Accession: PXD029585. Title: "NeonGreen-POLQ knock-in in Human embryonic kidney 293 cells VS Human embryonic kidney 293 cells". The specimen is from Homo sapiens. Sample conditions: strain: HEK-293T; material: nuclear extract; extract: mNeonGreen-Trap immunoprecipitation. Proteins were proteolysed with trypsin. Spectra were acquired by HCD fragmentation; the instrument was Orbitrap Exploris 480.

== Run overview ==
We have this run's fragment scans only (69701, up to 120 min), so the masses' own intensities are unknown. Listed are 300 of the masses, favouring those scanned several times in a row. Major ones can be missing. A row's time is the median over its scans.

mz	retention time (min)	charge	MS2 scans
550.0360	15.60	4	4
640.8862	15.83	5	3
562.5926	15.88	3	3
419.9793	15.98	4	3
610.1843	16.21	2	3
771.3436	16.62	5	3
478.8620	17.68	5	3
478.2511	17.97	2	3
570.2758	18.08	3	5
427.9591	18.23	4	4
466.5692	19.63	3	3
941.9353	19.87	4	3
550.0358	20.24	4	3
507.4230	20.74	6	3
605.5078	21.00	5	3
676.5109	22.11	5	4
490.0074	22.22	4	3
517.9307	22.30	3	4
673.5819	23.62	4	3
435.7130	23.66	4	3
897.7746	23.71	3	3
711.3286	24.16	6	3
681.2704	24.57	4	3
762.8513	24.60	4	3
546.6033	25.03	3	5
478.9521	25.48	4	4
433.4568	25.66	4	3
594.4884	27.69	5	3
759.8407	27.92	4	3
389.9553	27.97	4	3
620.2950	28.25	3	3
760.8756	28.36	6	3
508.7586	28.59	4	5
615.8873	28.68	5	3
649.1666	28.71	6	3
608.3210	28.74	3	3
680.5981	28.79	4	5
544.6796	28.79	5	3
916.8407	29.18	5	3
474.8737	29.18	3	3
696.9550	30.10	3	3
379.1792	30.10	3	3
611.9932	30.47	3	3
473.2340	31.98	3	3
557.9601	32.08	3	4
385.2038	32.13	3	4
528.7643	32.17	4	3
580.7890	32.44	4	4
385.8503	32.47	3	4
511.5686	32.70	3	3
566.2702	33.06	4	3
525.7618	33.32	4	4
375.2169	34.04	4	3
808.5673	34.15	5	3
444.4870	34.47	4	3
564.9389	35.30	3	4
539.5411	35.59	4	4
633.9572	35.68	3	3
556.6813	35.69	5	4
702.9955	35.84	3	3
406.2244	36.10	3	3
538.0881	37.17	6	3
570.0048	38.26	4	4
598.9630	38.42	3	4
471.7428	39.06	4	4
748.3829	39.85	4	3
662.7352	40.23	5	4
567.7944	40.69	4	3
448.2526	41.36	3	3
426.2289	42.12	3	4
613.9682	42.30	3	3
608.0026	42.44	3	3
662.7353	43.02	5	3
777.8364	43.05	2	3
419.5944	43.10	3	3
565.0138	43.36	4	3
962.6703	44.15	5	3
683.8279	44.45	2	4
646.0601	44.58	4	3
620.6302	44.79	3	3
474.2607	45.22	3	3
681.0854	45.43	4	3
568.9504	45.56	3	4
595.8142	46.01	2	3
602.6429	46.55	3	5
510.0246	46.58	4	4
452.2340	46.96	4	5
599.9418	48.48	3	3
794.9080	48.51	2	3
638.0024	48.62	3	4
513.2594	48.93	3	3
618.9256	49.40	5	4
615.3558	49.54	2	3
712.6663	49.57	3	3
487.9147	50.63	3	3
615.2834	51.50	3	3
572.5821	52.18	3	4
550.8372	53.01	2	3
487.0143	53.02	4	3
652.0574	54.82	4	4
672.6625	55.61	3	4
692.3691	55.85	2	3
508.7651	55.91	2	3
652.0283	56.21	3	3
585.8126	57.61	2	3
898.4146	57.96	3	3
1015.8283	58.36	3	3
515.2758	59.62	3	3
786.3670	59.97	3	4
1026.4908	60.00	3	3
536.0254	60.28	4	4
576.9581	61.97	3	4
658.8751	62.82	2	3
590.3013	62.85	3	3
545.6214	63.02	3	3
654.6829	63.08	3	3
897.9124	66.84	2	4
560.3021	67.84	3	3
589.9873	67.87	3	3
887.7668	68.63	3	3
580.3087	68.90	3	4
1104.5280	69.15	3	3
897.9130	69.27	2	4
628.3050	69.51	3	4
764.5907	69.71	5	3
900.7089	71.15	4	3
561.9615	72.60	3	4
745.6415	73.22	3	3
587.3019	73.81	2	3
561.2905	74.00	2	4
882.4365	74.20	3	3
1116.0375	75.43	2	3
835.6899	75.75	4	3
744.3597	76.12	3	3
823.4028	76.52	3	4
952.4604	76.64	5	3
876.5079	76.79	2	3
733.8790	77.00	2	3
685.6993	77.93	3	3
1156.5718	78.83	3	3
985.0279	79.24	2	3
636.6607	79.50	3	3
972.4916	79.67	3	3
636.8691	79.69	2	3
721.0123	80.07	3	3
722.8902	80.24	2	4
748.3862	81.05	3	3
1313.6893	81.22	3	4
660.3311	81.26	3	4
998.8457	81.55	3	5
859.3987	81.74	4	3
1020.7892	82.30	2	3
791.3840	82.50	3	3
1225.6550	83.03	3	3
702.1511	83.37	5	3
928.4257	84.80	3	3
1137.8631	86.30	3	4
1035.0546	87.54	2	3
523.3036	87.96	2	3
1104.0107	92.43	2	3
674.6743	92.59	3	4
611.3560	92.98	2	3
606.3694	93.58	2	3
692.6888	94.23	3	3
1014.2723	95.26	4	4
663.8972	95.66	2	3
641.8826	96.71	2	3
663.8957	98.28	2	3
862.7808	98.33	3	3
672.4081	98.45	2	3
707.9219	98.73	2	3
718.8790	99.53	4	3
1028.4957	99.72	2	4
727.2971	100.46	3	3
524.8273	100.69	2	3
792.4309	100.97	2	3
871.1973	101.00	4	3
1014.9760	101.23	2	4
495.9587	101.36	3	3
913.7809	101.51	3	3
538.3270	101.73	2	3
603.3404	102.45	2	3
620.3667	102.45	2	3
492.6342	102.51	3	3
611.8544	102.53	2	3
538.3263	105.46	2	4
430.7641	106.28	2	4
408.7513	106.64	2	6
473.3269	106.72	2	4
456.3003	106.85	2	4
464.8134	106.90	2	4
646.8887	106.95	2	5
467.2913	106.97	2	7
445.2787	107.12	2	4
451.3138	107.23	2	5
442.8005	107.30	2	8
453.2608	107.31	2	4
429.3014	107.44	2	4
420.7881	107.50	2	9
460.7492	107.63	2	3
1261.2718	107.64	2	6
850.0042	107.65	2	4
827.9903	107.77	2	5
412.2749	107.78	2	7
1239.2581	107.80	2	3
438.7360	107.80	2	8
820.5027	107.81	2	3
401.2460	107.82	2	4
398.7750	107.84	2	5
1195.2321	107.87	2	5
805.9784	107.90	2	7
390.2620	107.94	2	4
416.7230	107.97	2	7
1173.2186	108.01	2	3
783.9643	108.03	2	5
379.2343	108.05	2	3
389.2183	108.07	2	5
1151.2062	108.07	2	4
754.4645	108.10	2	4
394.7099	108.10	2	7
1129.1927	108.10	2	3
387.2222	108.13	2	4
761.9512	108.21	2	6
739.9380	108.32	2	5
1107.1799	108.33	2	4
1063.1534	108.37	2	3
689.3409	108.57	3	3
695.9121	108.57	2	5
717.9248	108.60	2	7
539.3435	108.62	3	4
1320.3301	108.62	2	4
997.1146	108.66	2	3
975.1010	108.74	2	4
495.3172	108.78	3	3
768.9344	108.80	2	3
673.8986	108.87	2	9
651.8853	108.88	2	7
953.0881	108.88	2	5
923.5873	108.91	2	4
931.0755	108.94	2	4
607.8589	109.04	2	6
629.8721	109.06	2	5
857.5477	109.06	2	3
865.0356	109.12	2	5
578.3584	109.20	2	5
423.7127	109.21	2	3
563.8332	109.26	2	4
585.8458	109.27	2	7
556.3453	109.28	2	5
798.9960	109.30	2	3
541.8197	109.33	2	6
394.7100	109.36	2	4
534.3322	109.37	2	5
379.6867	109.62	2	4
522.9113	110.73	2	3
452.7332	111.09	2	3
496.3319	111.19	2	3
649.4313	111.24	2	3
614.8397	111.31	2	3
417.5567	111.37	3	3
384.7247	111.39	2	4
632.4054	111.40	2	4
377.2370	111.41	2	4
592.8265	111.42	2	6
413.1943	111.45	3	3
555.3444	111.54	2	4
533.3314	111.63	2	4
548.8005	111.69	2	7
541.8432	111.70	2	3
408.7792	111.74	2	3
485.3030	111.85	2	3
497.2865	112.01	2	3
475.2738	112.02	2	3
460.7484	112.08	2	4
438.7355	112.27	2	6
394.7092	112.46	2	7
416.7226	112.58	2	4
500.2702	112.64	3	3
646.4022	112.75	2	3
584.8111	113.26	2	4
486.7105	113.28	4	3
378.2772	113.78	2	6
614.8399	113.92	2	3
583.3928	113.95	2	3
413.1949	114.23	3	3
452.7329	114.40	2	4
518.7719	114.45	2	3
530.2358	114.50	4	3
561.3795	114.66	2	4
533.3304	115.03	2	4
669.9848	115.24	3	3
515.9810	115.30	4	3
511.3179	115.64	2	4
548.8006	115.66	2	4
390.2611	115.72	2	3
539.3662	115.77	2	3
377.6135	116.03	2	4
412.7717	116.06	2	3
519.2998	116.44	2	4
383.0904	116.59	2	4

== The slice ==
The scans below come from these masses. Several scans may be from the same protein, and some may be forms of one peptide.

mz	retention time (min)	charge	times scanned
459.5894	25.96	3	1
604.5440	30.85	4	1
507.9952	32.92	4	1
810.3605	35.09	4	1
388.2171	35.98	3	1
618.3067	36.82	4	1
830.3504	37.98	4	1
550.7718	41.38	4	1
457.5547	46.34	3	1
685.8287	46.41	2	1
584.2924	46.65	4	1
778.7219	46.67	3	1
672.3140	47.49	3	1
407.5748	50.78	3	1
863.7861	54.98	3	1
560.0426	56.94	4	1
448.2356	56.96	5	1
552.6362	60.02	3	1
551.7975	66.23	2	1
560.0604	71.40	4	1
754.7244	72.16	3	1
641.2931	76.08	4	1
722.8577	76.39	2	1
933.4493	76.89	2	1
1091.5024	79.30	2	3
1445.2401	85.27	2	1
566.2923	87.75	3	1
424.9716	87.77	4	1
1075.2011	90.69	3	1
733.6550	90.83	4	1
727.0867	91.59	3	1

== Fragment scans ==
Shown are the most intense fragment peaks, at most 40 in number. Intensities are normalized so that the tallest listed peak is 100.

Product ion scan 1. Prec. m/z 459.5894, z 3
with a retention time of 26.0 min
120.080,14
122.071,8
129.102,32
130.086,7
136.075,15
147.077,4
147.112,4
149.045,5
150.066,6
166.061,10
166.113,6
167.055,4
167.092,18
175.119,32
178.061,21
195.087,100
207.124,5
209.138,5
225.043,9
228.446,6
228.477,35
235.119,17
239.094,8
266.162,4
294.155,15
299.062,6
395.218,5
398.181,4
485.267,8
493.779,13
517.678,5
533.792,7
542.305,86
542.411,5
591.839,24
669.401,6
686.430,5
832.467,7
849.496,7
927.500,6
Best hit: GHVPHYLLERR
Reliability: 99%
Protein: Enkurin domain-containing protein 1 (ENKD1, Q9H0I2)
Labelled peaks:
175.119  y(1)
166.113  y(2)(2+)
686.430  y(5)
849.496  y(6)
493.779  y(7)(2+)
542.305  y(8)(2+)
591.839  y(9)(2+)
195.087  b(2)
294.155  b(3)
669.401  y(5)-NH3
832.467  y(6)-NH3
485.267  y(7)-NH3(2+)
533.792  y(8)-NH3(2+)
167.092  a(2)
266.162  a(3)
207.124  PH-CO internal
235.119  PH internal
398.181  PHY internal
136.075  immonium Y

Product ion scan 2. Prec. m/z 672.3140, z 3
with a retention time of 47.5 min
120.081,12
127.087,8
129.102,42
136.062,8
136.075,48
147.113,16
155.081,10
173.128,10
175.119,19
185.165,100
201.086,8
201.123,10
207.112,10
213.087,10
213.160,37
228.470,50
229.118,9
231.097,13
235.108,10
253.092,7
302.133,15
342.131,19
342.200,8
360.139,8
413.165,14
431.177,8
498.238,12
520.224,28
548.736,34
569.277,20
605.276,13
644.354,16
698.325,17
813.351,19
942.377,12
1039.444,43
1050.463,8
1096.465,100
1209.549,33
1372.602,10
Best hit: IVETEAYLGPEDEAAHS[Formyl]R
Reliability: 85%
Protein: DNA-3-methyladenine glycosylase (MPG, P29372)
Labelled peaks:
175.119  y(1)
498.238  y(4)
569.277  y(5)
698.325  y(6)
813.351  y(7)
942.377  y(8)
1039.444  y(9)
520.224  y(9)(2+)
1096.465  y(10)
548.736  y(10)(2+)
1209.549  y(11)
605.276  y(11)(2+)
1372.602  y(12)
213.160  b(2)
342.200  b(3)
185.165  a(2)
127.087  GP-CO internal
155.081  GP internal
201.086  EA internal
201.123  VE-CO internal
207.112  AY-CO internal
213.087  ET-H2O internal
229.118  VE internal
231.097  ET internal
235.108  AY internal
253.092  HS[Formyl] internal
302.133  TEA internal
342.131  PED internal
360.139  ETE internal
431.177  ETEA internal
136.075  immonium Y

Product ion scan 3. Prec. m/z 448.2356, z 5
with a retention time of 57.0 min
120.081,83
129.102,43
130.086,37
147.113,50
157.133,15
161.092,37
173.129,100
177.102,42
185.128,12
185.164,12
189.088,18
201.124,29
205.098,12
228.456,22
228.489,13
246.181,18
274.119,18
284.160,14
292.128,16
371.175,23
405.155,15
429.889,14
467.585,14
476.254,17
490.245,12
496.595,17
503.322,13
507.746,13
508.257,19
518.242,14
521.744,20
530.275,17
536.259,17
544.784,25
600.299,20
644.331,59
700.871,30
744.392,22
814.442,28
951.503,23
Best hit: MGFSLLTSLAQHHSSHSGLVK
Reliability: 99%
Protein: Zinc finger protein 319 (ZNF319, Q9P2F9)
Labelled peaks:
147.113  y(1)
246.181  y(2)
503.322  y(5)
814.442  y(8)
951.503  y(9)
476.254  y(9)(2+)
544.784  y(10)(2+)
644.331  y(12)(2+)
429.889  y(12)(3+)
700.871  y(13)(2+)
467.585  y(13)(3+)
744.392  y(14)(2+)
496.595  y(14)(3+)
530.275  y(15)(3+)
536.259  b(5)
129.102  y(1)-H2O
130.086  y(1)-NH3
600.299  y(11)-NH3(2+)
405.155  b(4)-H2O
518.242  b(5)-H2O
508.257  a(5)
157.133  LA-CO internal
161.092  TS-CO internal
173.129  SL-CO internal
177.102  GF-CO internal
185.128  LA internal
189.088  TS internal
201.124  SL internal
205.098  GF internal
274.119  GFS-H2O internal
292.128  GFS internal
120.081  immonium F

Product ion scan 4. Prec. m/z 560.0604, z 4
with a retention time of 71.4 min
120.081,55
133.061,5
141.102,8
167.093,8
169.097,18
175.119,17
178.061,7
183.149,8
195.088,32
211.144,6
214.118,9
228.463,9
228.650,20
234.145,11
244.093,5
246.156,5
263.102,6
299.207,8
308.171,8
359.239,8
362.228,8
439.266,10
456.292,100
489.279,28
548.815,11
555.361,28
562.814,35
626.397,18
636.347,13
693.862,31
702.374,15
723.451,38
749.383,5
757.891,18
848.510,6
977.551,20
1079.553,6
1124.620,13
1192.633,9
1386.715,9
Best hit: GHLTRLGLEFFDQPAVPLAR
Reliability: 99%
Protein: DNA-3-methyladenine glycosylase (MPG, P29372)
Labelled peaks:
175.119  y(1)
246.156  y(2)
359.239  y(3)
456.292  y(4)
228.650  y(4)(2+)
555.361  y(5)
626.397  y(6)
723.451  y(7)
362.228  y(7)(2+)
195.088  b(2)
308.171  b(3)
848.510  b(8)
977.551  b(9)
489.279  b(9)(2+)
1124.620  b(10)
562.814  b(10)(2+)
636.347  b(11)(2+)
1386.715  b(12)
693.862  b(12)(2+)
757.891  b(13)(2+)
439.266  y(4)-NH3
749.383  b(13)-NH3(2+)
167.093  a(2)
141.102  PA-CO internal
169.097  PA internal
183.149  PL-CO internal
211.144  PL internal
244.093  DQ internal
263.102  FD internal
120.081  immonium F

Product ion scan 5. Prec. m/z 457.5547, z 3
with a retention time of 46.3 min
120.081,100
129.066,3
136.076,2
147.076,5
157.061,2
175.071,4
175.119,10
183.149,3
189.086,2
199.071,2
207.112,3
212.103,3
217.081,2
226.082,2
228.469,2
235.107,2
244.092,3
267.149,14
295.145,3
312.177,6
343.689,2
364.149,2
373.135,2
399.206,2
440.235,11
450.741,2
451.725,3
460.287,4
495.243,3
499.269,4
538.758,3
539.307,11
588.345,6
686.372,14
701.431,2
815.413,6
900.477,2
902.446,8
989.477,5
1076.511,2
Best hit: FFSSSEFVQHR
Reliability: 99%
Protein: Zinc finger protein 319 (ZNF319, Q9P2F9)
Labelled peaks:
175.119  y(1)
312.177  y(2)
440.235  y(3)
539.307  y(4)
686.372  y(5)
343.689  y(5)(2+)
815.413  y(6)
902.446  y(7)
451.725  y(7)(2+)
989.477  y(8)
495.243  y(8)(2+)
1076.511  y(9)
538.758  y(9)(2+)
295.145  b(2)
399.206  y(6)-H2O(2+)
267.149  a(2)
147.076  SS-CO internal
157.061  SS-H2O internal
175.071  SS internal
189.086  SE-CO internal
199.071  SE-H2O internal
207.112  FS-CO internal
217.081  SE internal
235.107  FS internal
364.149  SEF internal
120.081  immonium F

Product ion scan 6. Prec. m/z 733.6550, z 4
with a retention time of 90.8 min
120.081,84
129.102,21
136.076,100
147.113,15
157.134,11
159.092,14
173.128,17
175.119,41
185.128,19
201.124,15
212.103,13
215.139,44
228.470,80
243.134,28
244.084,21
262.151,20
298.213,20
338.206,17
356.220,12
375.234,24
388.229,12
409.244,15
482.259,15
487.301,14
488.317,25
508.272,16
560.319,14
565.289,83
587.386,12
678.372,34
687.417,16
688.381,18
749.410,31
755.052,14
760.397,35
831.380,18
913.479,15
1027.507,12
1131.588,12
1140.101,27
Best hit: EILALIPNQNALLKDLDILHNSSQMK
Reliability: 60%
Protein: Centromere protein Q (CENPQ, Q7L2Z9), if the peptide is right
Labelled peaks:
147.113  y(1)
831.380  y(7)
913.479  y(16)(2+)
1140.101  y(20)(2+)
760.397  y(20)(3+)
243.134  b(2)
356.220  b(3)
129.102  y(1)-H2O
1131.588  y(20)-NH3(2+)
338.206  b(3)-H2O
409.244  b(4)-H2O
215.139  a(2)
298.213  ILA internal

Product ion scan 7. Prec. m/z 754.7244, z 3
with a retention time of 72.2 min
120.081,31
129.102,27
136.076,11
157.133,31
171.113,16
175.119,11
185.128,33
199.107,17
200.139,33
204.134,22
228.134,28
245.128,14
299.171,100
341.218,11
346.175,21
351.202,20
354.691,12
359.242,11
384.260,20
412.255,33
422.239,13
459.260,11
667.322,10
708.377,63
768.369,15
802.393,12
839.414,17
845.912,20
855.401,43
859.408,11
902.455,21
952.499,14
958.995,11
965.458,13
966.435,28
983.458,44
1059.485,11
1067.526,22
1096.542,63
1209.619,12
Best hit: TPFLLSGTSYKDLMPHDLAR
Reliability: 99%
Protein: Trifunctional enzyme subunit beta, mitochondrial (HADHB, P55084)
Labelled peaks:
175.119  y(1)
359.242  y(3)
708.377  y(6)
354.691  y(6)(2+)
839.414  y(7)
952.499  y(8)
802.393  y(14)(2+)
845.912  y(15)(2+)
902.455  y(16)(2+)
958.995  y(17)(2+)
199.107  b(2)
346.175  b(3)
459.260  b(4)
1067.526  b(10)
171.113  a(2)
120.081  immonium F
136.076  immonium Y
Another precursor seems to contribute: ALNILQSTNMAFGK [z=2] - b(2) 185.128, y(2) 204.134, b(3) 299.171, y(3) 351.202, b(4) 412.255, y(4) 422.239, y(6) 667.322, y(7) 768.369, y(8) 855.401, y(9) 983.458, y(10) 1096.542, y(11) 1209.619

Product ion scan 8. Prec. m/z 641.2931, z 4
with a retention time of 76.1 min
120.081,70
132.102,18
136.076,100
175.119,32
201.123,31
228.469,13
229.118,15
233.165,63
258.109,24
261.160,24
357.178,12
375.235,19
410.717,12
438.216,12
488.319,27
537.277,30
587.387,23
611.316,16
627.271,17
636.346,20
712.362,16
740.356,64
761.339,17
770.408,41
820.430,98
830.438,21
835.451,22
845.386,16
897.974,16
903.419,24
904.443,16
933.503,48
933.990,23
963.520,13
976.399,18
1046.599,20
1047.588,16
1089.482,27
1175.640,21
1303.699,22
Best hit: GHYWTIDPASEFMFEEGSFRR
Reliability: 60%
Protein: Forkhead box protein F2 (FOXF2, Q12947) (or a close relative), if the peptide is right
Labelled peaks:
175.119  y(1)
761.339  y(12)(2+)
845.386  y(14)(2+)
627.271  b(5)-H2O
740.356  b(6)-H2O
120.081  immonium F
136.076  immonium Y
Another precursor seems to contribute: LFADAVQELLPQYKER [z=3] - b(2) 261.160, y(6) 820.430, y(8) 1046.599, y(9) 1175.640, y(10) 1303.699

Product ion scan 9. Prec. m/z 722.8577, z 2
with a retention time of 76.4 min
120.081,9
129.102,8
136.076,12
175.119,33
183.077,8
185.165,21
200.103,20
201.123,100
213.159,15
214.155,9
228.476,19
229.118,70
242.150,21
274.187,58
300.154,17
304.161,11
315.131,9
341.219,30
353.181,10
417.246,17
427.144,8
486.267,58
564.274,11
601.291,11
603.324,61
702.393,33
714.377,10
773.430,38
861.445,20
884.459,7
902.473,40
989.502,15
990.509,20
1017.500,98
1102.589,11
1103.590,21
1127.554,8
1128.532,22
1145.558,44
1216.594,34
Best hit: DLAQDEAVWLER
Reliability: 99%
Protein: DNA-3-methyladenine glycosylase (MPG, P29372)
Labelled peaks:
175.119  y(1)
304.161  y(2)
417.246  y(3)
603.324  y(4)
702.393  y(5)
773.430  y(6)
902.473  y(7)
1017.500  y(8)
1145.558  y(9)
1216.594  y(10)
229.118  b(2)
300.154  b(3)
884.459  y(7)-H2O
1127.554  y(9)-H2O
1128.532  y(9)-NH3
564.274  y(9)-H2O(2+)
201.123  a(2)
200.103  AQ internal
315.131  AQD internal

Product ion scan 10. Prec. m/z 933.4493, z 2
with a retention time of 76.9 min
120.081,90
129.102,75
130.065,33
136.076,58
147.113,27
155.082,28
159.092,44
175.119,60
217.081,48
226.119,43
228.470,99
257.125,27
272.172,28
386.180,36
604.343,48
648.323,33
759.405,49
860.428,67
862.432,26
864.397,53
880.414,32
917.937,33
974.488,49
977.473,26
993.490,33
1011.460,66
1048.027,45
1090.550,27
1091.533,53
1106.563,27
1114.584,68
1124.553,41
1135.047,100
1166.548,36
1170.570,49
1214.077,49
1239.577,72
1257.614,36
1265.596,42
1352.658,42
Best hit: WAQQLDLFTDAAETEK
Reliability: 99%
Protein: Glycerol kinase 5 (GK5, Q6ZS86)
Labelled peaks:
147.113  y(1)
648.323  y(6)
864.397  y(8)
1011.460  y(9)
1124.553  y(10)
1239.577  y(11)
1352.658  y(12)
386.180  b(3)
129.102  y(1)-H2O
120.081  immonium F
159.092  immonium W

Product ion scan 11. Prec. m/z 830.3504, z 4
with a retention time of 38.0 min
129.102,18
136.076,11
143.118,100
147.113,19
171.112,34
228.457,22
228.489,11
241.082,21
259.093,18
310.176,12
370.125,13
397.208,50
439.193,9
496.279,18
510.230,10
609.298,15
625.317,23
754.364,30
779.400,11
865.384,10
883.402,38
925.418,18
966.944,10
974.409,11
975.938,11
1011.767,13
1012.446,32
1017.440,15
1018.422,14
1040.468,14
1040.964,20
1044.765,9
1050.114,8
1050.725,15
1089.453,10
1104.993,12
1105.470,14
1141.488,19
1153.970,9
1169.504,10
Best hit: AVSDVHAVKEDRENS[Phospho]DDTEEEEEEVSYK
Reliability: 90%
Protein: Zinc finger protein 652 (ZNF652, Q9Y2D9)
Labelled peaks:
147.113  y(1)
310.176  y(2)
397.208  y(3)
496.279  y(4)
625.317  y(5)
754.364  y(6)
883.402  y(7)
1012.446  y(8)
1141.488  y(9)
171.112  b(2)
609.298  b(6)
779.400  b(8)
974.409  b(17)(2+)
1089.453  b(19)(2+)
1153.970  b(20)(2+)
129.102  y(1)-H2O
865.384  y(7)-H2O
925.418  b(17)-H3PO4(2+)
975.938  b(18)-H3PO4(2+)
1040.468  b(19)-H3PO4(2+)
1104.993  b(20)-H3PO4(2+)
1169.504  b(21)-H3PO4(2+)
143.118  a(2)
241.082  EE-H2O internal
259.093  EE internal
439.193  SDVH internal
136.076  immonium Y
1040.964  b(19)-H3PO4(2+)+i

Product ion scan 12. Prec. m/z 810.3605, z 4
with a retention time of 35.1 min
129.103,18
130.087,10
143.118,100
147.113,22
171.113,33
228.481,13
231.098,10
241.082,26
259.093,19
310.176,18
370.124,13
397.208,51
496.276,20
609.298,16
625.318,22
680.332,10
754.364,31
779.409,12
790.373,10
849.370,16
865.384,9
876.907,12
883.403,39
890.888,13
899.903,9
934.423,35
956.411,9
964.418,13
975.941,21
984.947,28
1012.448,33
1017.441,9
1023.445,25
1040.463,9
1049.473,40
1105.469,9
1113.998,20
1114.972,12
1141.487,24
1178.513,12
Relative to scan 11, this peptide measures about 79.96 Da lighter. Recurring here: scan 11's y(2), y(3), y(4), y(5), y(6), y(7), y(8) and y(9). Shifted by that mass, divided by the ion's charge: scan 11's b(17)(2+) to 934.423, b(19)(2+) to 1049.473, b(20)(2+) to 1113.998.
Best hit: AVSDVHAVKEDRENSDDTEEEEEEVSYK
Reliability: 99%
Protein: Zinc finger protein 652 (ZNF652, Q9Y2D9)
Labelled peaks:
147.113  y(1)
310.176  y(2)
397.208  y(3)
496.276  y(4)
625.318  y(5)
754.364  y(6)
883.403  y(7)
1012.448  y(8)
1141.487  y(9)
1023.445  y(26)(3+)
171.113  b(2)
609.298  b(6)
680.332  b(7)
779.409  b(8)
876.907  b(16)(2+)
934.423  b(17)(2+)
984.947  b(18)(2+)
1049.473  b(19)(2+)
1113.998  b(20)(2+)
1178.513  b(21)(2+)
129.103  y(1)-H2O
130.087  y(1)-NH3
975.941  b(18)-H2O(2+)
1040.463  b(19)-H2O(2+)
1105.469  b(20)-NH3(2+)
143.118  a(2)
231.098  TE internal
241.082  EE-H2O internal
259.093  EE internal

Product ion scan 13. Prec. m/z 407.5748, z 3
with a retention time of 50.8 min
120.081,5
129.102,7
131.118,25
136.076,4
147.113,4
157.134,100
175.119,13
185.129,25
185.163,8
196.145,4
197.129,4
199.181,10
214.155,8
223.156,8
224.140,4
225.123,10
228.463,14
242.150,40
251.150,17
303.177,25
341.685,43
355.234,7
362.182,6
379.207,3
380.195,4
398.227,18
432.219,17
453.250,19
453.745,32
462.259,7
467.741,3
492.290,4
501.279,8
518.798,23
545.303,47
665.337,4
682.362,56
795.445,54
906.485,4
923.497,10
Best hit: ALLQLHLEQR
Reliability: 99%
Protein: Tumor suppressor candidate gene 1 protein (TUSC1, Q2TAM9)
Labelled peaks:
175.119  y(1)
303.177  y(2)
432.219  y(3)
545.303  y(4)
682.362  y(5)
341.685  y(5)(2+)
795.445  y(6)
398.227  y(6)(2+)
923.497  y(7)
462.259  y(7)(2+)
518.798  y(8)(2+)
185.129  b(2)
665.337  y(5)-NH3
906.485  y(7)-NH3
453.250  y(7)-H2O(2+)
453.745  y(7)-NH3(2+)
157.134  a(2)
214.155  LQ-CO internal
223.156  LH-CO internal
242.150  LQ internal
251.150  LH internal
355.234  LLQ internal
362.182  HLE-H2O internal
379.207  QLH internal
380.195  HLE internal
492.290  LQLH internal

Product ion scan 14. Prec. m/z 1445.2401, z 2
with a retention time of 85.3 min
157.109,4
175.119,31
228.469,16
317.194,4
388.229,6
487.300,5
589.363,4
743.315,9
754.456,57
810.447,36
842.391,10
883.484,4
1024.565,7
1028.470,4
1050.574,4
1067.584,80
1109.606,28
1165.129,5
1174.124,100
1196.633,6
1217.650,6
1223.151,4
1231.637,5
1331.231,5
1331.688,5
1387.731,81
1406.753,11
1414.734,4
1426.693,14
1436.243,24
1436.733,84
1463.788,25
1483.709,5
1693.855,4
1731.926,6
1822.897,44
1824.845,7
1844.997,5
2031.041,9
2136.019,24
Best hit: DLAQDEAVWLERGPLEPSEPAVVAAAR
Reliability: 99%
Protein: DNA-3-methyladenine glycosylase (MPG, P29372)
Labelled peaks:
175.119  y(1)
317.194  y(3)
388.229  y(4)
487.300  y(5)
754.456  y(8)
1067.584  y(11)
1196.633  y(12)
1406.753  y(14)
1463.788  y(15)
810.447  y(16)(2+)
1109.606  y(21)(2+)
1174.124  y(22)(2+)
1231.637  y(23)(2+)
1387.731  y(26)(2+)
743.315  b(7)
842.391  b(8)
1028.470  b(9)
1426.693  b(12)
1483.709  b(13)
1693.855  b(15)
1822.897  b(16)
2136.019  b(19)
157.109  y(1)-H2O
1731.926  y(17)-NH3
1844.997  y(18)-NH3
2031.041  y(19)-NH3
1165.129  y(22)-H2O(2+)
1436.243  precursor-H2O(2+)
1436.733  precursor-NH3(2+)

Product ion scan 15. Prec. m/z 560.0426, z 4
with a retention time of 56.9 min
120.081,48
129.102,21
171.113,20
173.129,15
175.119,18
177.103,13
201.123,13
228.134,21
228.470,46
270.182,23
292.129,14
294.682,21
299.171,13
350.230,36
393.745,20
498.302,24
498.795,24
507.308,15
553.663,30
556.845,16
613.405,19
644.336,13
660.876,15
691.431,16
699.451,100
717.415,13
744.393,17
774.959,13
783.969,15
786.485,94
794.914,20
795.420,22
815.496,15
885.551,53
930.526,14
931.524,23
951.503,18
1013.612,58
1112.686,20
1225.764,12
Same neutral mass as scan 3, at another charge and at about the same time. The peaks in common include that scan's y(9), y(12)(2+) and y(14)(2+).
Best hit: MGFSLLTSLAQHHSSHSGLVK
Reliability: 60%
Protein: Zinc finger protein 319 (ZNF319, Q9P2F9), if the peptide is right
Labelled peaks:
951.503  y(9)
644.336  y(12)(2+)
744.393  y(14)(2+)
794.914  y(15)(2+)
129.102  y(1)-H2O
120.081  immonium F
795.420  y(15)(2+)+i
Another precursor seems to contribute: LGQGVLVQVSPSLVKR [z=3] - b(2) 171.113, y(1) 175.119, b(3) 299.171, y(6) 699.451, y(7) 786.485, y(8) 885.551, y(9) 1013.612, y(10) 1112.686, y(11) 1225.764

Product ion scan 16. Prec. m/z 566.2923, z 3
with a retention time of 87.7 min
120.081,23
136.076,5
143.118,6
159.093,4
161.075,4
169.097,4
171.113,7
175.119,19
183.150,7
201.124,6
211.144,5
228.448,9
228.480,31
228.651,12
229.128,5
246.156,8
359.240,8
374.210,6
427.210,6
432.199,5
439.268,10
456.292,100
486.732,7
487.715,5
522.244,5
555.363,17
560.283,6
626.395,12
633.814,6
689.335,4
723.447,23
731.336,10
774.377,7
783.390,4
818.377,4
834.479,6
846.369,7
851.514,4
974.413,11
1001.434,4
Relative to scan 4, this peptide measures about 540.36 Da lighter. The peaks in common include scan 4's y(1), y(2), y(3), y(4), y(4)(2+), y(5), y(6) and y(7). Moved by the same mass: scan 4's b(12) to 846.369 (b(7) here).
Best hit: LGLEFFDQPAVPLAR plus an aluminium ion in place of three protons (+23.958 Da), site not determined
Reliability: 90%
Protein: DNA-3-methyladenine glycosylase (MPG, P29372)
Labelled peaks:
175.119  y(1)
246.156  y(2)
359.240  y(3)
456.292  y(4)
228.651  y(4)(2+)
555.363  y(5)
626.395  y(6)
723.447  y(7)
851.514  y(8)
171.113  b(2)
846.369  b(7)
974.413  b(8)
229.128  y(2)-NH3
439.268  y(4)-NH3
834.479  y(8)-NH3
633.814  y(11)-H2O(2+)
783.390  y(14)-H2O(2+)
143.118  a(2)
560.283  precursor-H2O(3+)
169.097  PA internal
183.150  PL-CO internal
211.144  PL internal
120.081  immonium F

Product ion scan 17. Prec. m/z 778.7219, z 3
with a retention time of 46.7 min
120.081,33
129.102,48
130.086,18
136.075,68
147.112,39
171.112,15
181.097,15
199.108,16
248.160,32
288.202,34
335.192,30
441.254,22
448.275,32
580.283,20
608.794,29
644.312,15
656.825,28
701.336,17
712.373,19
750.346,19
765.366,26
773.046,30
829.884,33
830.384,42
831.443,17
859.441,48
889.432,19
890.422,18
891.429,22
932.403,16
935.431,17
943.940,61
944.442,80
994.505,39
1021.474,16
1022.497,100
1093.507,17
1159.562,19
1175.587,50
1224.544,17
Best hit: RGQVPSSFYHGANQELDLSTK
Reliability: 99%
Protein: Zinc finger protein 652 (ZNF652, Q9Y2D9)
Labelled peaks:
147.112  y(1)
248.160  y(2)
335.192  y(3)
448.275  y(4)
1175.587  y(11)
656.825  y(12)(2+)
441.254  b(4)
712.373  b(7)
859.441  b(8)
1022.497  b(9)
1159.562  b(10)
580.283  b(10)(2+)
608.794  b(11)(2+)
644.312  b(12)(2+)
701.336  b(13)(2+)
765.366  b(14)(2+)
829.884  b(15)(2+)
943.940  b(17)(2+)
129.102  y(1)-H2O
130.086  y(1)-NH3
935.431  b(17)-NH3(2+)
831.443  a(8)
994.505  a(9)
773.046  precursor-NH3(3+)
120.081  immonium F
136.075  immonium Y
830.384  b(15)(2+)+i
944.442  b(17)(2+)+i

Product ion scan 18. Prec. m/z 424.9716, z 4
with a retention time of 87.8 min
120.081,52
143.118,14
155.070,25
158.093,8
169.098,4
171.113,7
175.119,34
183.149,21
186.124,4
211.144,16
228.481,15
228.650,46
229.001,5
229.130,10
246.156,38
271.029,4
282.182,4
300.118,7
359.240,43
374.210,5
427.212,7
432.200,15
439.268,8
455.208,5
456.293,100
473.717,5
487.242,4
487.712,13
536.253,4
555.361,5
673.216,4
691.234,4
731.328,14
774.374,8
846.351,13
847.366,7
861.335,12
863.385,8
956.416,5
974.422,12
The same neutral mass as scan 16, in a different charge state and at about the same time. A modification may sit on another residue here, which would move the fragments between the two sites. Recurring here: scan 16's b(2), b(8), y(1), y(2), y(3), y(4), y(4)(2+) and y(5).
Best hit: LGLEFFDQPAVPLAR and an aluminium ion in place of three protons (+23.958 Da), position not fixed by the fragments
Reliability: 90%
Protein: DNA-3-methyladenine glycosylase (MPG, P29372)
Labelled peaks:
175.119  y(1)
246.156  y(2)
359.240  y(3)
456.293  y(4)
228.650  y(4)(2+)
555.361  y(5)
171.113  b(2)
731.328  b(6)
974.422  b(8)
158.093  y(1)-NH3
229.130  y(2)-NH3
439.268  y(4)-NH3
956.416  b(8)-H2O
143.118  a(2)
169.098  PA internal
183.149  PL-CO internal
211.144  PL internal
282.182  PLA internal
120.081  immonium F

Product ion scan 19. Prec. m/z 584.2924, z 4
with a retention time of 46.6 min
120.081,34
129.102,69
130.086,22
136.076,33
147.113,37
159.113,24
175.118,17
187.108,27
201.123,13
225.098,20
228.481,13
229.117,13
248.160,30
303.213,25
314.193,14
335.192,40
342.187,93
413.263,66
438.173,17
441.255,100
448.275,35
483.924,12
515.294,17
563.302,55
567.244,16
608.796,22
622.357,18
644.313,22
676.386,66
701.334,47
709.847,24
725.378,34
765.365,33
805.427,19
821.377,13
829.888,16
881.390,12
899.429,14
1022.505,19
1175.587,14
Same neutral mass as scan 17, in a different charge state and at about the same time. Shared peaks include scan 17's b(13)(2+), b(14)(2+), b(15)(2+), y(1), y(2), y(3), y(4) and y(11).
Best hit: RGQVPSSFYHGANQELDLSTK
Reliability: 99%
Protein: Zinc finger protein 652 (ZNF652, Q9Y2D9)
Labelled peaks:
147.113  y(1)
248.160  y(2)
335.192  y(3)
448.275  y(4)
563.302  y(5)
676.386  y(6)
805.427  y(7)
1175.587  y(11)
342.187  b(3)
441.255  b(4)
1022.505  b(9)
608.796  b(11)(2+)
644.313  b(12)(2+)
701.334  b(13)(2+)
765.365  b(14)(2+)
829.888  b(15)(2+)
129.102  y(1)-H2O
130.086  y(1)-NH3
821.377  b(15)-NH3(2+)
314.193  a(3)
413.263  a(4)
201.123  LS internal
229.117  LD internal
120.081  immonium F
136.076  immonium Y

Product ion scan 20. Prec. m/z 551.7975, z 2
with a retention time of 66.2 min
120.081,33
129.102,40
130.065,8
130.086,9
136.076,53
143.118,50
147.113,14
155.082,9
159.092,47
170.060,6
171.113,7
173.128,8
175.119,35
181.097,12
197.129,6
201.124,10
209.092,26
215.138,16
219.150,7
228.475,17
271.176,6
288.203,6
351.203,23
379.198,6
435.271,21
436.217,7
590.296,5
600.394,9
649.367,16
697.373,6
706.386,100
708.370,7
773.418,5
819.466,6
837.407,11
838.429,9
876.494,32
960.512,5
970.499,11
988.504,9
Best hit: EPGLGVDFIR
Reliability: 99%
Protein: Enkurin domain-containing protein 1 (ENKD1, Q9H0I2)
Labelled peaks:
175.119  y(1)
288.203  y(2)
435.271  y(3)
649.367  y(5)
706.386  y(6)
819.466  y(7)
876.494  y(8)
271.176  y(2)-NH3
209.092  b(2)-H2O
379.198  b(4)-H2O
436.217  b(5)-H2O
143.118  GL-CO internal
155.082  PG internal
171.113  GL internal
120.081  immonium F

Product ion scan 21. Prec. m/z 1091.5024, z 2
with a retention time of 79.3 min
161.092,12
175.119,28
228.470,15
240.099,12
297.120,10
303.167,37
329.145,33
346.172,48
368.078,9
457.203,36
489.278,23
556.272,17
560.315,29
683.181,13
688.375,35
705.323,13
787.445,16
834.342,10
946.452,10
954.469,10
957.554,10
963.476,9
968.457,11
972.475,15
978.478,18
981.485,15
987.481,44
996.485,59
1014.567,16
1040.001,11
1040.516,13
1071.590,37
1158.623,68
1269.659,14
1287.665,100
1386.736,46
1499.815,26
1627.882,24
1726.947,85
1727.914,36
Best hit: NLNDNQPMFEEVNCTGSIR via the M+1 peak
Reliability: 50%
Protein: Protocadherin Fat 2 (FAT2, Q9NYQ8), if the peptide is right
Labelled peaks:
175.119  y(1)
978.478  y(9)
457.203  b(4)

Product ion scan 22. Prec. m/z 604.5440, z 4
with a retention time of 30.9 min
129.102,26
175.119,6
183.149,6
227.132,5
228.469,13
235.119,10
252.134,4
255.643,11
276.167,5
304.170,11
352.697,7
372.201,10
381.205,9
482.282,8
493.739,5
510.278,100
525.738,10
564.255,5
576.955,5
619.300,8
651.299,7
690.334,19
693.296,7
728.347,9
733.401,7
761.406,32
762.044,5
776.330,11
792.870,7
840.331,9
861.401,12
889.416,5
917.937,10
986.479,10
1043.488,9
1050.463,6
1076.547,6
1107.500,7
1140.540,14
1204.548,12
Best hit: MSKPHLHETEEQPYFRETR
Reliability: 99%
Protein: Zinc finger protein 652 (ZNF652, Q9Y2D9)
Labelled peaks:
175.119  y(1)
276.167  y(2)
728.347  y(11)(2+)
792.870  y(12)(2+)
861.401  y(13)(2+)
917.937  y(14)(2+)
986.479  y(15)(2+)
690.334  y(16)(3+)
762.044  y(18)(3+)
564.255  b(5)-NH3
651.299  b(11)-H2O(2+)

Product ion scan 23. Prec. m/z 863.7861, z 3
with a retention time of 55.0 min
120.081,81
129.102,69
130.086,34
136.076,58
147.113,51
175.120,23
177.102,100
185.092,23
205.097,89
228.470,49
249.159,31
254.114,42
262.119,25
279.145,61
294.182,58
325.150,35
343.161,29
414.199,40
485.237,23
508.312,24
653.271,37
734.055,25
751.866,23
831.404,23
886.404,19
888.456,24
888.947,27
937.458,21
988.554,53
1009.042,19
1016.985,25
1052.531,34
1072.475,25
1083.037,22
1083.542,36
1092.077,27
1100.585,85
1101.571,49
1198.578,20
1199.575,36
Best hit: GFGQPSHLLYHQHVHTLETLFK
Reliability: 90%
Protein: Zinc finger protein 319 (ZNF319, Q9P2F9)
Labelled peaks:
147.113  y(1)
294.182  y(2)
508.312  y(4)
988.554  y(8)
1100.585  y(18)(2+)
205.097  b(2)
262.119  b(3)
751.866  b(13)(2+)
129.102  y(1)-H2O
130.086  y(1)-NH3
1092.077  y(18)-NH3(2+)
1083.037  b(19)-H2O(2+)
177.102  a(2)
185.092  PS internal
120.081  immonium F
136.076  immonium Y
1083.542  b(19)-H2O(2+)+i

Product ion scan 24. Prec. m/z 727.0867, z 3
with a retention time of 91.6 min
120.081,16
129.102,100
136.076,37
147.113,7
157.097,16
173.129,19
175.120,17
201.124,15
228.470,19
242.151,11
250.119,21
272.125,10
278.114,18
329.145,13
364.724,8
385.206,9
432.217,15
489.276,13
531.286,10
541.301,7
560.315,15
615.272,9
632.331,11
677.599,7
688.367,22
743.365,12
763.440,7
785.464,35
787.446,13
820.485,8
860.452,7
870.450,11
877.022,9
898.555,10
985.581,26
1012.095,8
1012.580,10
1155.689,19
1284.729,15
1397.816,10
Best hit: GVGDVLLQLEGISLGPGASLKR
Reliability: 99%
Protein: Enkurin domain-containing protein 1 (ENKD1, Q9H0I2)
Labelled peaks:
175.120  y(1)
364.724  y(7)(2+)
785.464  y(8)
898.555  y(9)
985.581  y(10)
1155.689  y(12)
1284.729  y(13)
1397.816  y(14)
763.440  y(15)(2+)
1012.095  y(20)(2+)
157.097  b(2)
329.145  b(4)
541.301  b(6)
129.102  a(2)
173.129  IS-CO internal
201.124  IS internal
242.151  LQ internal
272.125  VGD internal
385.206  GDVL internal

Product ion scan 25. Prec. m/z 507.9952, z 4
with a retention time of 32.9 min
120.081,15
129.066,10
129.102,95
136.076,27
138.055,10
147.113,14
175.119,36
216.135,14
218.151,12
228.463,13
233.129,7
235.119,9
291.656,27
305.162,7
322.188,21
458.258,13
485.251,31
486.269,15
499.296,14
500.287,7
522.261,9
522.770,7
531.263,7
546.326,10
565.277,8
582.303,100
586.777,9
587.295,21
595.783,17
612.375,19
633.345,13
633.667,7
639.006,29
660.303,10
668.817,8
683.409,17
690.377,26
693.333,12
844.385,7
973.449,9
Best hit: MSKPHLHETEEQPYFR
Reliability: 90%
Protein: Zinc finger protein 652 (ZNF652, Q9Y2D9)
Labelled peaks:
175.119  y(1)
322.188  y(2)
485.251  y(3)
582.303  y(4)
291.656  y(4)(2+)
531.263  b(9)(2+)
595.783  b(10)(2+)
660.303  b(11)(2+)
305.162  y(2)-NH3
565.277  y(4)-NH3
693.333  y(5)-NH3
522.261  b(9)-H2O(2+)
586.777  b(10)-H2O(2+)
216.135  SK internal
235.119  PH internal
120.081  immonium F
136.076  immonium Y

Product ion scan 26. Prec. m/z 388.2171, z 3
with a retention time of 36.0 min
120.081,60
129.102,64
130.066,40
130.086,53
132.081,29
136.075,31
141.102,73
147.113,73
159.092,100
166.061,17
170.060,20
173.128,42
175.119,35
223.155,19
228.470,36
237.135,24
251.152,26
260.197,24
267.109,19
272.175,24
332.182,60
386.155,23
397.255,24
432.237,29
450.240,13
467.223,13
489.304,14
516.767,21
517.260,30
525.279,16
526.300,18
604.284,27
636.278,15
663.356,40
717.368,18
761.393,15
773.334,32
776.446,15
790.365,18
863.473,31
Best hit: LWSLHEHIK
Reliability: 99%
Protein: Zinc finger protein 652 (ZNF652, Q9Y2D9)
Labelled peaks:
147.113  y(1)
260.197  y(2)
397.255  y(3)
526.300  y(4)
663.356  y(5)
332.182  y(5)(2+)
776.446  y(6)
863.473  y(7)
432.237  y(7)(2+)
525.279  y(8)(2+)
129.102  y(1)-H2O
130.086  y(1)-NH3
516.767  y(8)-NH3(2+)
272.175  a(2)
223.155  LH-CO internal
251.152  LH internal
267.109  HE internal
467.223  SLHE internal
159.092  immonium W

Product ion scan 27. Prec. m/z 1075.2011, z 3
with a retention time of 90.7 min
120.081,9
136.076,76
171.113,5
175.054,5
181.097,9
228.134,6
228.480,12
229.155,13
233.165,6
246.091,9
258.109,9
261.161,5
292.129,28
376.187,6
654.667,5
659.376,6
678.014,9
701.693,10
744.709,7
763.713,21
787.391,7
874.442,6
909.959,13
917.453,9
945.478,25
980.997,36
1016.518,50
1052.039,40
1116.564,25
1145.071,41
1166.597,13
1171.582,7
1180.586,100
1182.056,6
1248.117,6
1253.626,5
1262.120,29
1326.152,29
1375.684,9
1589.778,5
Best hit: FLDVALLQEHSAQHSAAAAAAEGAYQVAACLP
Reliability: 99%
Protein: Zinc finger protein 319 (ZNF319, Q9P2F9)
Labelled peaks:
229.155  y(2)
261.161  b(2)
376.187  b(3)
659.376  b(6)
874.442  b(16)(2+)
909.959  b(17)(2+)
945.478  b(18)(2+)
980.997  b(19)(2+)
1016.518  b(20)(2+)
1052.039  b(21)(2+)
1116.564  b(22)(2+)
1145.071  b(23)(2+)
1180.586  b(24)(2+)
1262.120  b(25)(2+)
1326.152  b(26)(2+)
1375.684  b(27)(2+)
1171.582  b(24)-H2O(2+)
233.165  a(2)
171.113  VA internal
175.054  AC internal
228.134  QV internal
246.091  AAC internal
258.109  QE internal
292.129  YQ internal
120.081  immonium F
136.076  immonium Y

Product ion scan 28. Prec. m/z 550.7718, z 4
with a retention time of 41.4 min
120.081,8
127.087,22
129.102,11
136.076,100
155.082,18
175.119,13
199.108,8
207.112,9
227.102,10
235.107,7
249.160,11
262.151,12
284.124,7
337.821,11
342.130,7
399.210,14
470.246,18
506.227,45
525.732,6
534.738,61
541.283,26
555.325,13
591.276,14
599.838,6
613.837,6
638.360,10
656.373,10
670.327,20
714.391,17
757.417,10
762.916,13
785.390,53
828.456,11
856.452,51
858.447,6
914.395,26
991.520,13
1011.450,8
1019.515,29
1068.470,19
Best hit: GRIVETEAYLGPEDEAAHSR
Reliability: 99%
Protein: DNA-3-methyladenine glycosylase (MPG, P29372)
Labelled peaks:
175.119  y(1)
262.151  y(2)
399.210  y(3)
470.246  y(4)
541.283  y(5)
670.327  y(6)
914.395  y(8)
1011.450  y(9)
506.227  y(9)(2+)
337.821  y(9)(3+)
1068.470  y(10)
534.738  y(10)(2+)
591.276  y(11)(2+)
555.325  b(5)
656.373  b(6)
856.452  b(8)
1019.515  b(9)
525.732  y(10)-H2O(2+)
638.360  b(6)-H2O
828.456  a(8)
991.520  a(9)
127.087  GP-CO internal
155.082  GP internal
199.108  PE-CO internal
207.112  AY-CO internal
227.102  PE internal
235.107  AY internal
284.124  GPE internal
342.130  PED internal
136.076  immonium Y

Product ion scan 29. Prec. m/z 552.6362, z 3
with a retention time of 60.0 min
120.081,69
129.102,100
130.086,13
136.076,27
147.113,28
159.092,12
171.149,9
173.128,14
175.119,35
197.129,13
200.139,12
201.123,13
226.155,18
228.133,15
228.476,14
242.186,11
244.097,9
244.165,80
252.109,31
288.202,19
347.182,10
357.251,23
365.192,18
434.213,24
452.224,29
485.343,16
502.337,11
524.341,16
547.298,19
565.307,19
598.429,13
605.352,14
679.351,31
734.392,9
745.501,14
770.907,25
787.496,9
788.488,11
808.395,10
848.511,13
Best hit: HNLSLNECFIKLPK
Reliability: 99%
Protein: Forkhead box protein F2 (FOXF2, Q12947) (or a close relative)
Labelled peaks:
147.113  y(1)
244.165  y(2)
357.251  y(3)
485.343  y(4)
598.429  y(5)
745.501  y(6)
848.511  y(7)
252.109  b(2)
365.192  b(3)
452.224  b(4)
565.307  b(5)
679.351  b(6)
808.395  b(7)
129.102  y(1)-H2O
130.086  y(1)-NH3
226.155  y(2)-H2O
347.182  b(3)-H2O
434.213  b(4)-H2O
547.298  b(5)-H2O
173.128  LS-CO internal
200.139  NL-CO internal
201.123  LS internal
228.133  NL internal
242.186  IK internal
502.337  FIKL internal
120.081  immonium F

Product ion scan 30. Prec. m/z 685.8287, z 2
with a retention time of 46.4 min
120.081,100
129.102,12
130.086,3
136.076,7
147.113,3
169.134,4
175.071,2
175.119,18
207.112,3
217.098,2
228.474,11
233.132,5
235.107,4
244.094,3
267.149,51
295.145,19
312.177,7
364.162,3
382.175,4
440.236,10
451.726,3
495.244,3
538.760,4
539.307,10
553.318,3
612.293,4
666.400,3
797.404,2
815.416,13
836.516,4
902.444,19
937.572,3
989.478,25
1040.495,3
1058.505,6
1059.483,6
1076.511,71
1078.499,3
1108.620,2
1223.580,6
Same neutral mass as scan 5, at another charge and at about the same time. Shared peaks include scan 5's y(4), y(6), y(7), y(7)(2+), y(8), y(8)(2+), y(9) and y(9)(2+).
Best hit: FFSSSEFVQHR
Reliability: 99%
Protein: Zinc finger protein 319 (ZNF319, Q9P2F9)
Labelled peaks:
175.119  y(1)
312.177  y(2)
440.236  y(3)
539.307  y(4)
815.416  y(6)
902.444  y(7)
451.726  y(7)(2+)
989.478  y(8)
495.244  y(8)(2+)
1076.511  y(9)
538.760  y(9)(2+)
1223.580  y(10)
612.293  y(10)(2+)
295.145  b(2)
382.175  b(3)
1059.483  b(9)
797.404  y(6)-H2O
1058.505  y(9)-H2O
364.162  b(3)-H2O
267.149  a(2)
175.071  SS internal
207.112  FS-CO internal
217.098  FS-H2O internal
235.107  FS internal
120.081  immonium F

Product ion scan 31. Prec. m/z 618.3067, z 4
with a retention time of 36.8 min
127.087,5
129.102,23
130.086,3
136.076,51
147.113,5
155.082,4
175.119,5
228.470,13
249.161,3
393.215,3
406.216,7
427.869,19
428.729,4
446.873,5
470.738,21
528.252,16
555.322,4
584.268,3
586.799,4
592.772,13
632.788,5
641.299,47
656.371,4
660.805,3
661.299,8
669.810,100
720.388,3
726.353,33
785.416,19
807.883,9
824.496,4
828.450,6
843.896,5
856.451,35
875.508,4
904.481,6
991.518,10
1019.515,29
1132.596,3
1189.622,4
Compared with scan 28, the neutral mass is about 270.14 Da heavier. Recurring here: that scan's b(5), b(6), b(8), b(9) and y(1). Moved by the same mass, divided by the ion's charge: scan 28's y(9)(2+) to 641.299 (y(12)(2+) here), y(9)(3+) to 427.869 (y(12)(3+) here), y(10)(2+) to 669.810 (y(13)(2+) here), y(11)(2+) to 726.353 (y(14)(2+) here).
Best hit: GRIVETEAYLGPEDEAAHSRGGR
Reliability: 99%
Protein: DNA-3-methyladenine glycosylase (MPG, P29372)
Labelled peaks:
175.119  y(1)
406.216  y(8)(2+)
470.738  y(9)(2+)
528.252  y(10)(2+)
592.772  y(11)(2+)
641.299  y(12)(2+)
427.869  y(12)(3+)
669.810  y(13)(2+)
446.873  y(13)(3+)
726.353  y(14)(2+)
807.883  y(15)(2+)
555.322  b(5)
656.371  b(6)
785.416  b(7)
393.215  b(7)(2+)
856.451  b(8)
428.729  b(8)(2+)
1019.515  b(9)
1132.596  b(10)
1189.622  b(11)
632.788  y(12)-NH3(2+)
660.805  y(13)-H2O(2+)
661.299  y(13)-NH3(2+)
586.799  b(11)-NH3(2+)
991.518  a(9)
127.087  GP-CO internal
155.082  GP internal
136.076  immonium Y

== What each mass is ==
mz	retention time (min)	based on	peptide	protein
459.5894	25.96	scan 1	GHVPHYLLERR	ENKD1
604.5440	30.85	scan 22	MSKPHLHETEEQPYFRETR	ZNF652
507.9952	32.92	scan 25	MSKPHLHETEEQPYFR	ZNF652
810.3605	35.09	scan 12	AVSDVHAVKEDRENSDDTEEEEEEVSYK	ZNF652
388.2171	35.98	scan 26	LWSLHEHIK	ZNF652
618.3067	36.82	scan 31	GRIVETEAYLGPEDEAAHSRGGR	MPG
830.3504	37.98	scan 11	AVSDVHAVKEDRENS[Phospho]DDTEEEEEEVSYK	ZNF652
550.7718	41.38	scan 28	GRIVETEAYLGPEDEAAHSR	MPG
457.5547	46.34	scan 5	FFSSSEFVQHR	ZNF319
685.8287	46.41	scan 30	FFSSSEFVQHR	ZNF319
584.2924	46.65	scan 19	RGQVPSSFYHGANQELDLSTK	ZNF652
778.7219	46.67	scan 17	RGQVPSSFYHGANQELDLSTK	ZNF652
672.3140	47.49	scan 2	IVETEAYLGPEDEAAHS[Formyl]R	MPG
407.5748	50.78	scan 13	ALLQLHLEQR	TUSC1
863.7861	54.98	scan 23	GFGQPSHLLYHQHVHTLETLFK	ZNF319
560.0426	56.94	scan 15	MGFSLLTSLAQHHSSHSGLVK (uncertain)	ZNF319, if the peptide is right
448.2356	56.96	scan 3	MGFSLLTSLAQHHSSHSGLVK	ZNF319
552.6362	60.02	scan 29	HNLSLNECFIKLPK	FOXF2 (or a close relative)
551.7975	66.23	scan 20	EPGLGVDFIR	ENKD1
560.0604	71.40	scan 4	GHLTRLGLEFFDQPAVPLAR	MPG
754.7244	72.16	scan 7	TPFLLSGTSYKDLMPHDLAR	HADHB
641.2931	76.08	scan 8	GHYWTIDPASEFMFEEGSFRR (uncertain)	FOXF2 (or a close relative), if the peptide is right
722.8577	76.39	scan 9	DLAQDEAVWLER	MPG
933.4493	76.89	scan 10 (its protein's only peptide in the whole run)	WAQQLDLFTDAAETEK	GK5 (rests on one peptide)
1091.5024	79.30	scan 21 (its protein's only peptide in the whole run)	NLNDNQPMFEEVNCTGSIR via the M+1 peak (only a guess)	FAT2, if the peptide is right (rests on one peptide)
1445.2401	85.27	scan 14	DLAQDEAVWLERGPLEPSEPAVVAAAR	MPG
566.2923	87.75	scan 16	LGLEFFDQPAVPLAR + an aluminium ion in place of three protons (+23.958 Da) (site open)	MPG
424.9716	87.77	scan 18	LGLEFFDQPAVPLAR, carrying an aluminium ion in place of three protons (+23.958 Da) at an undetermined site	MPG
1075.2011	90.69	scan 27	FLDVALLQEHSAQHSAAAAAAEGAYQVAACLP	ZNF319
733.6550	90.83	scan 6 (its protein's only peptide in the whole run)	EILALIPNQNALLKDLDILHNSSQMK (uncertain)	CENPQ, if the peptide is right (rests on one peptide)
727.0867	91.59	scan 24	GVGDVLLQLEGISLGPGASLKR	ENKD1

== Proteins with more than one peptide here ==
- Scans 1, 20 and 24: 3 peptides of Enkurin domain-containing protein 1 (ENKD1, Q9H0I2). These scans cover residues 73-94, 194-203 and 243-253 of its 346 residues.
- Scans 2, 4, 9, 14, 16, 18, 28 and 31: 7 peptides of DNA-3-methyladenine glycosylase (MPG, P29372). These scans cover residues 81-100, 119-141 and 235-261 of its 298 residues.
- Scans 3, 5, 23, 27 and 30: 4 peptides of Zinc finger protein 319 (ZNF319, Q9P2F9). These scans cover residues 139-159, 379-400, 467-477 and 551-582 of its 582 residues. Scan 15 may belong here too.
- Scans 11, 12, 17, 19, 22, 25 and 26: 5 peptides of Zinc finger protein 652 (ZNF652, Q9Y2D9). These scans cover residues 29-49, 67-113 and 311-319 of its 606 residues.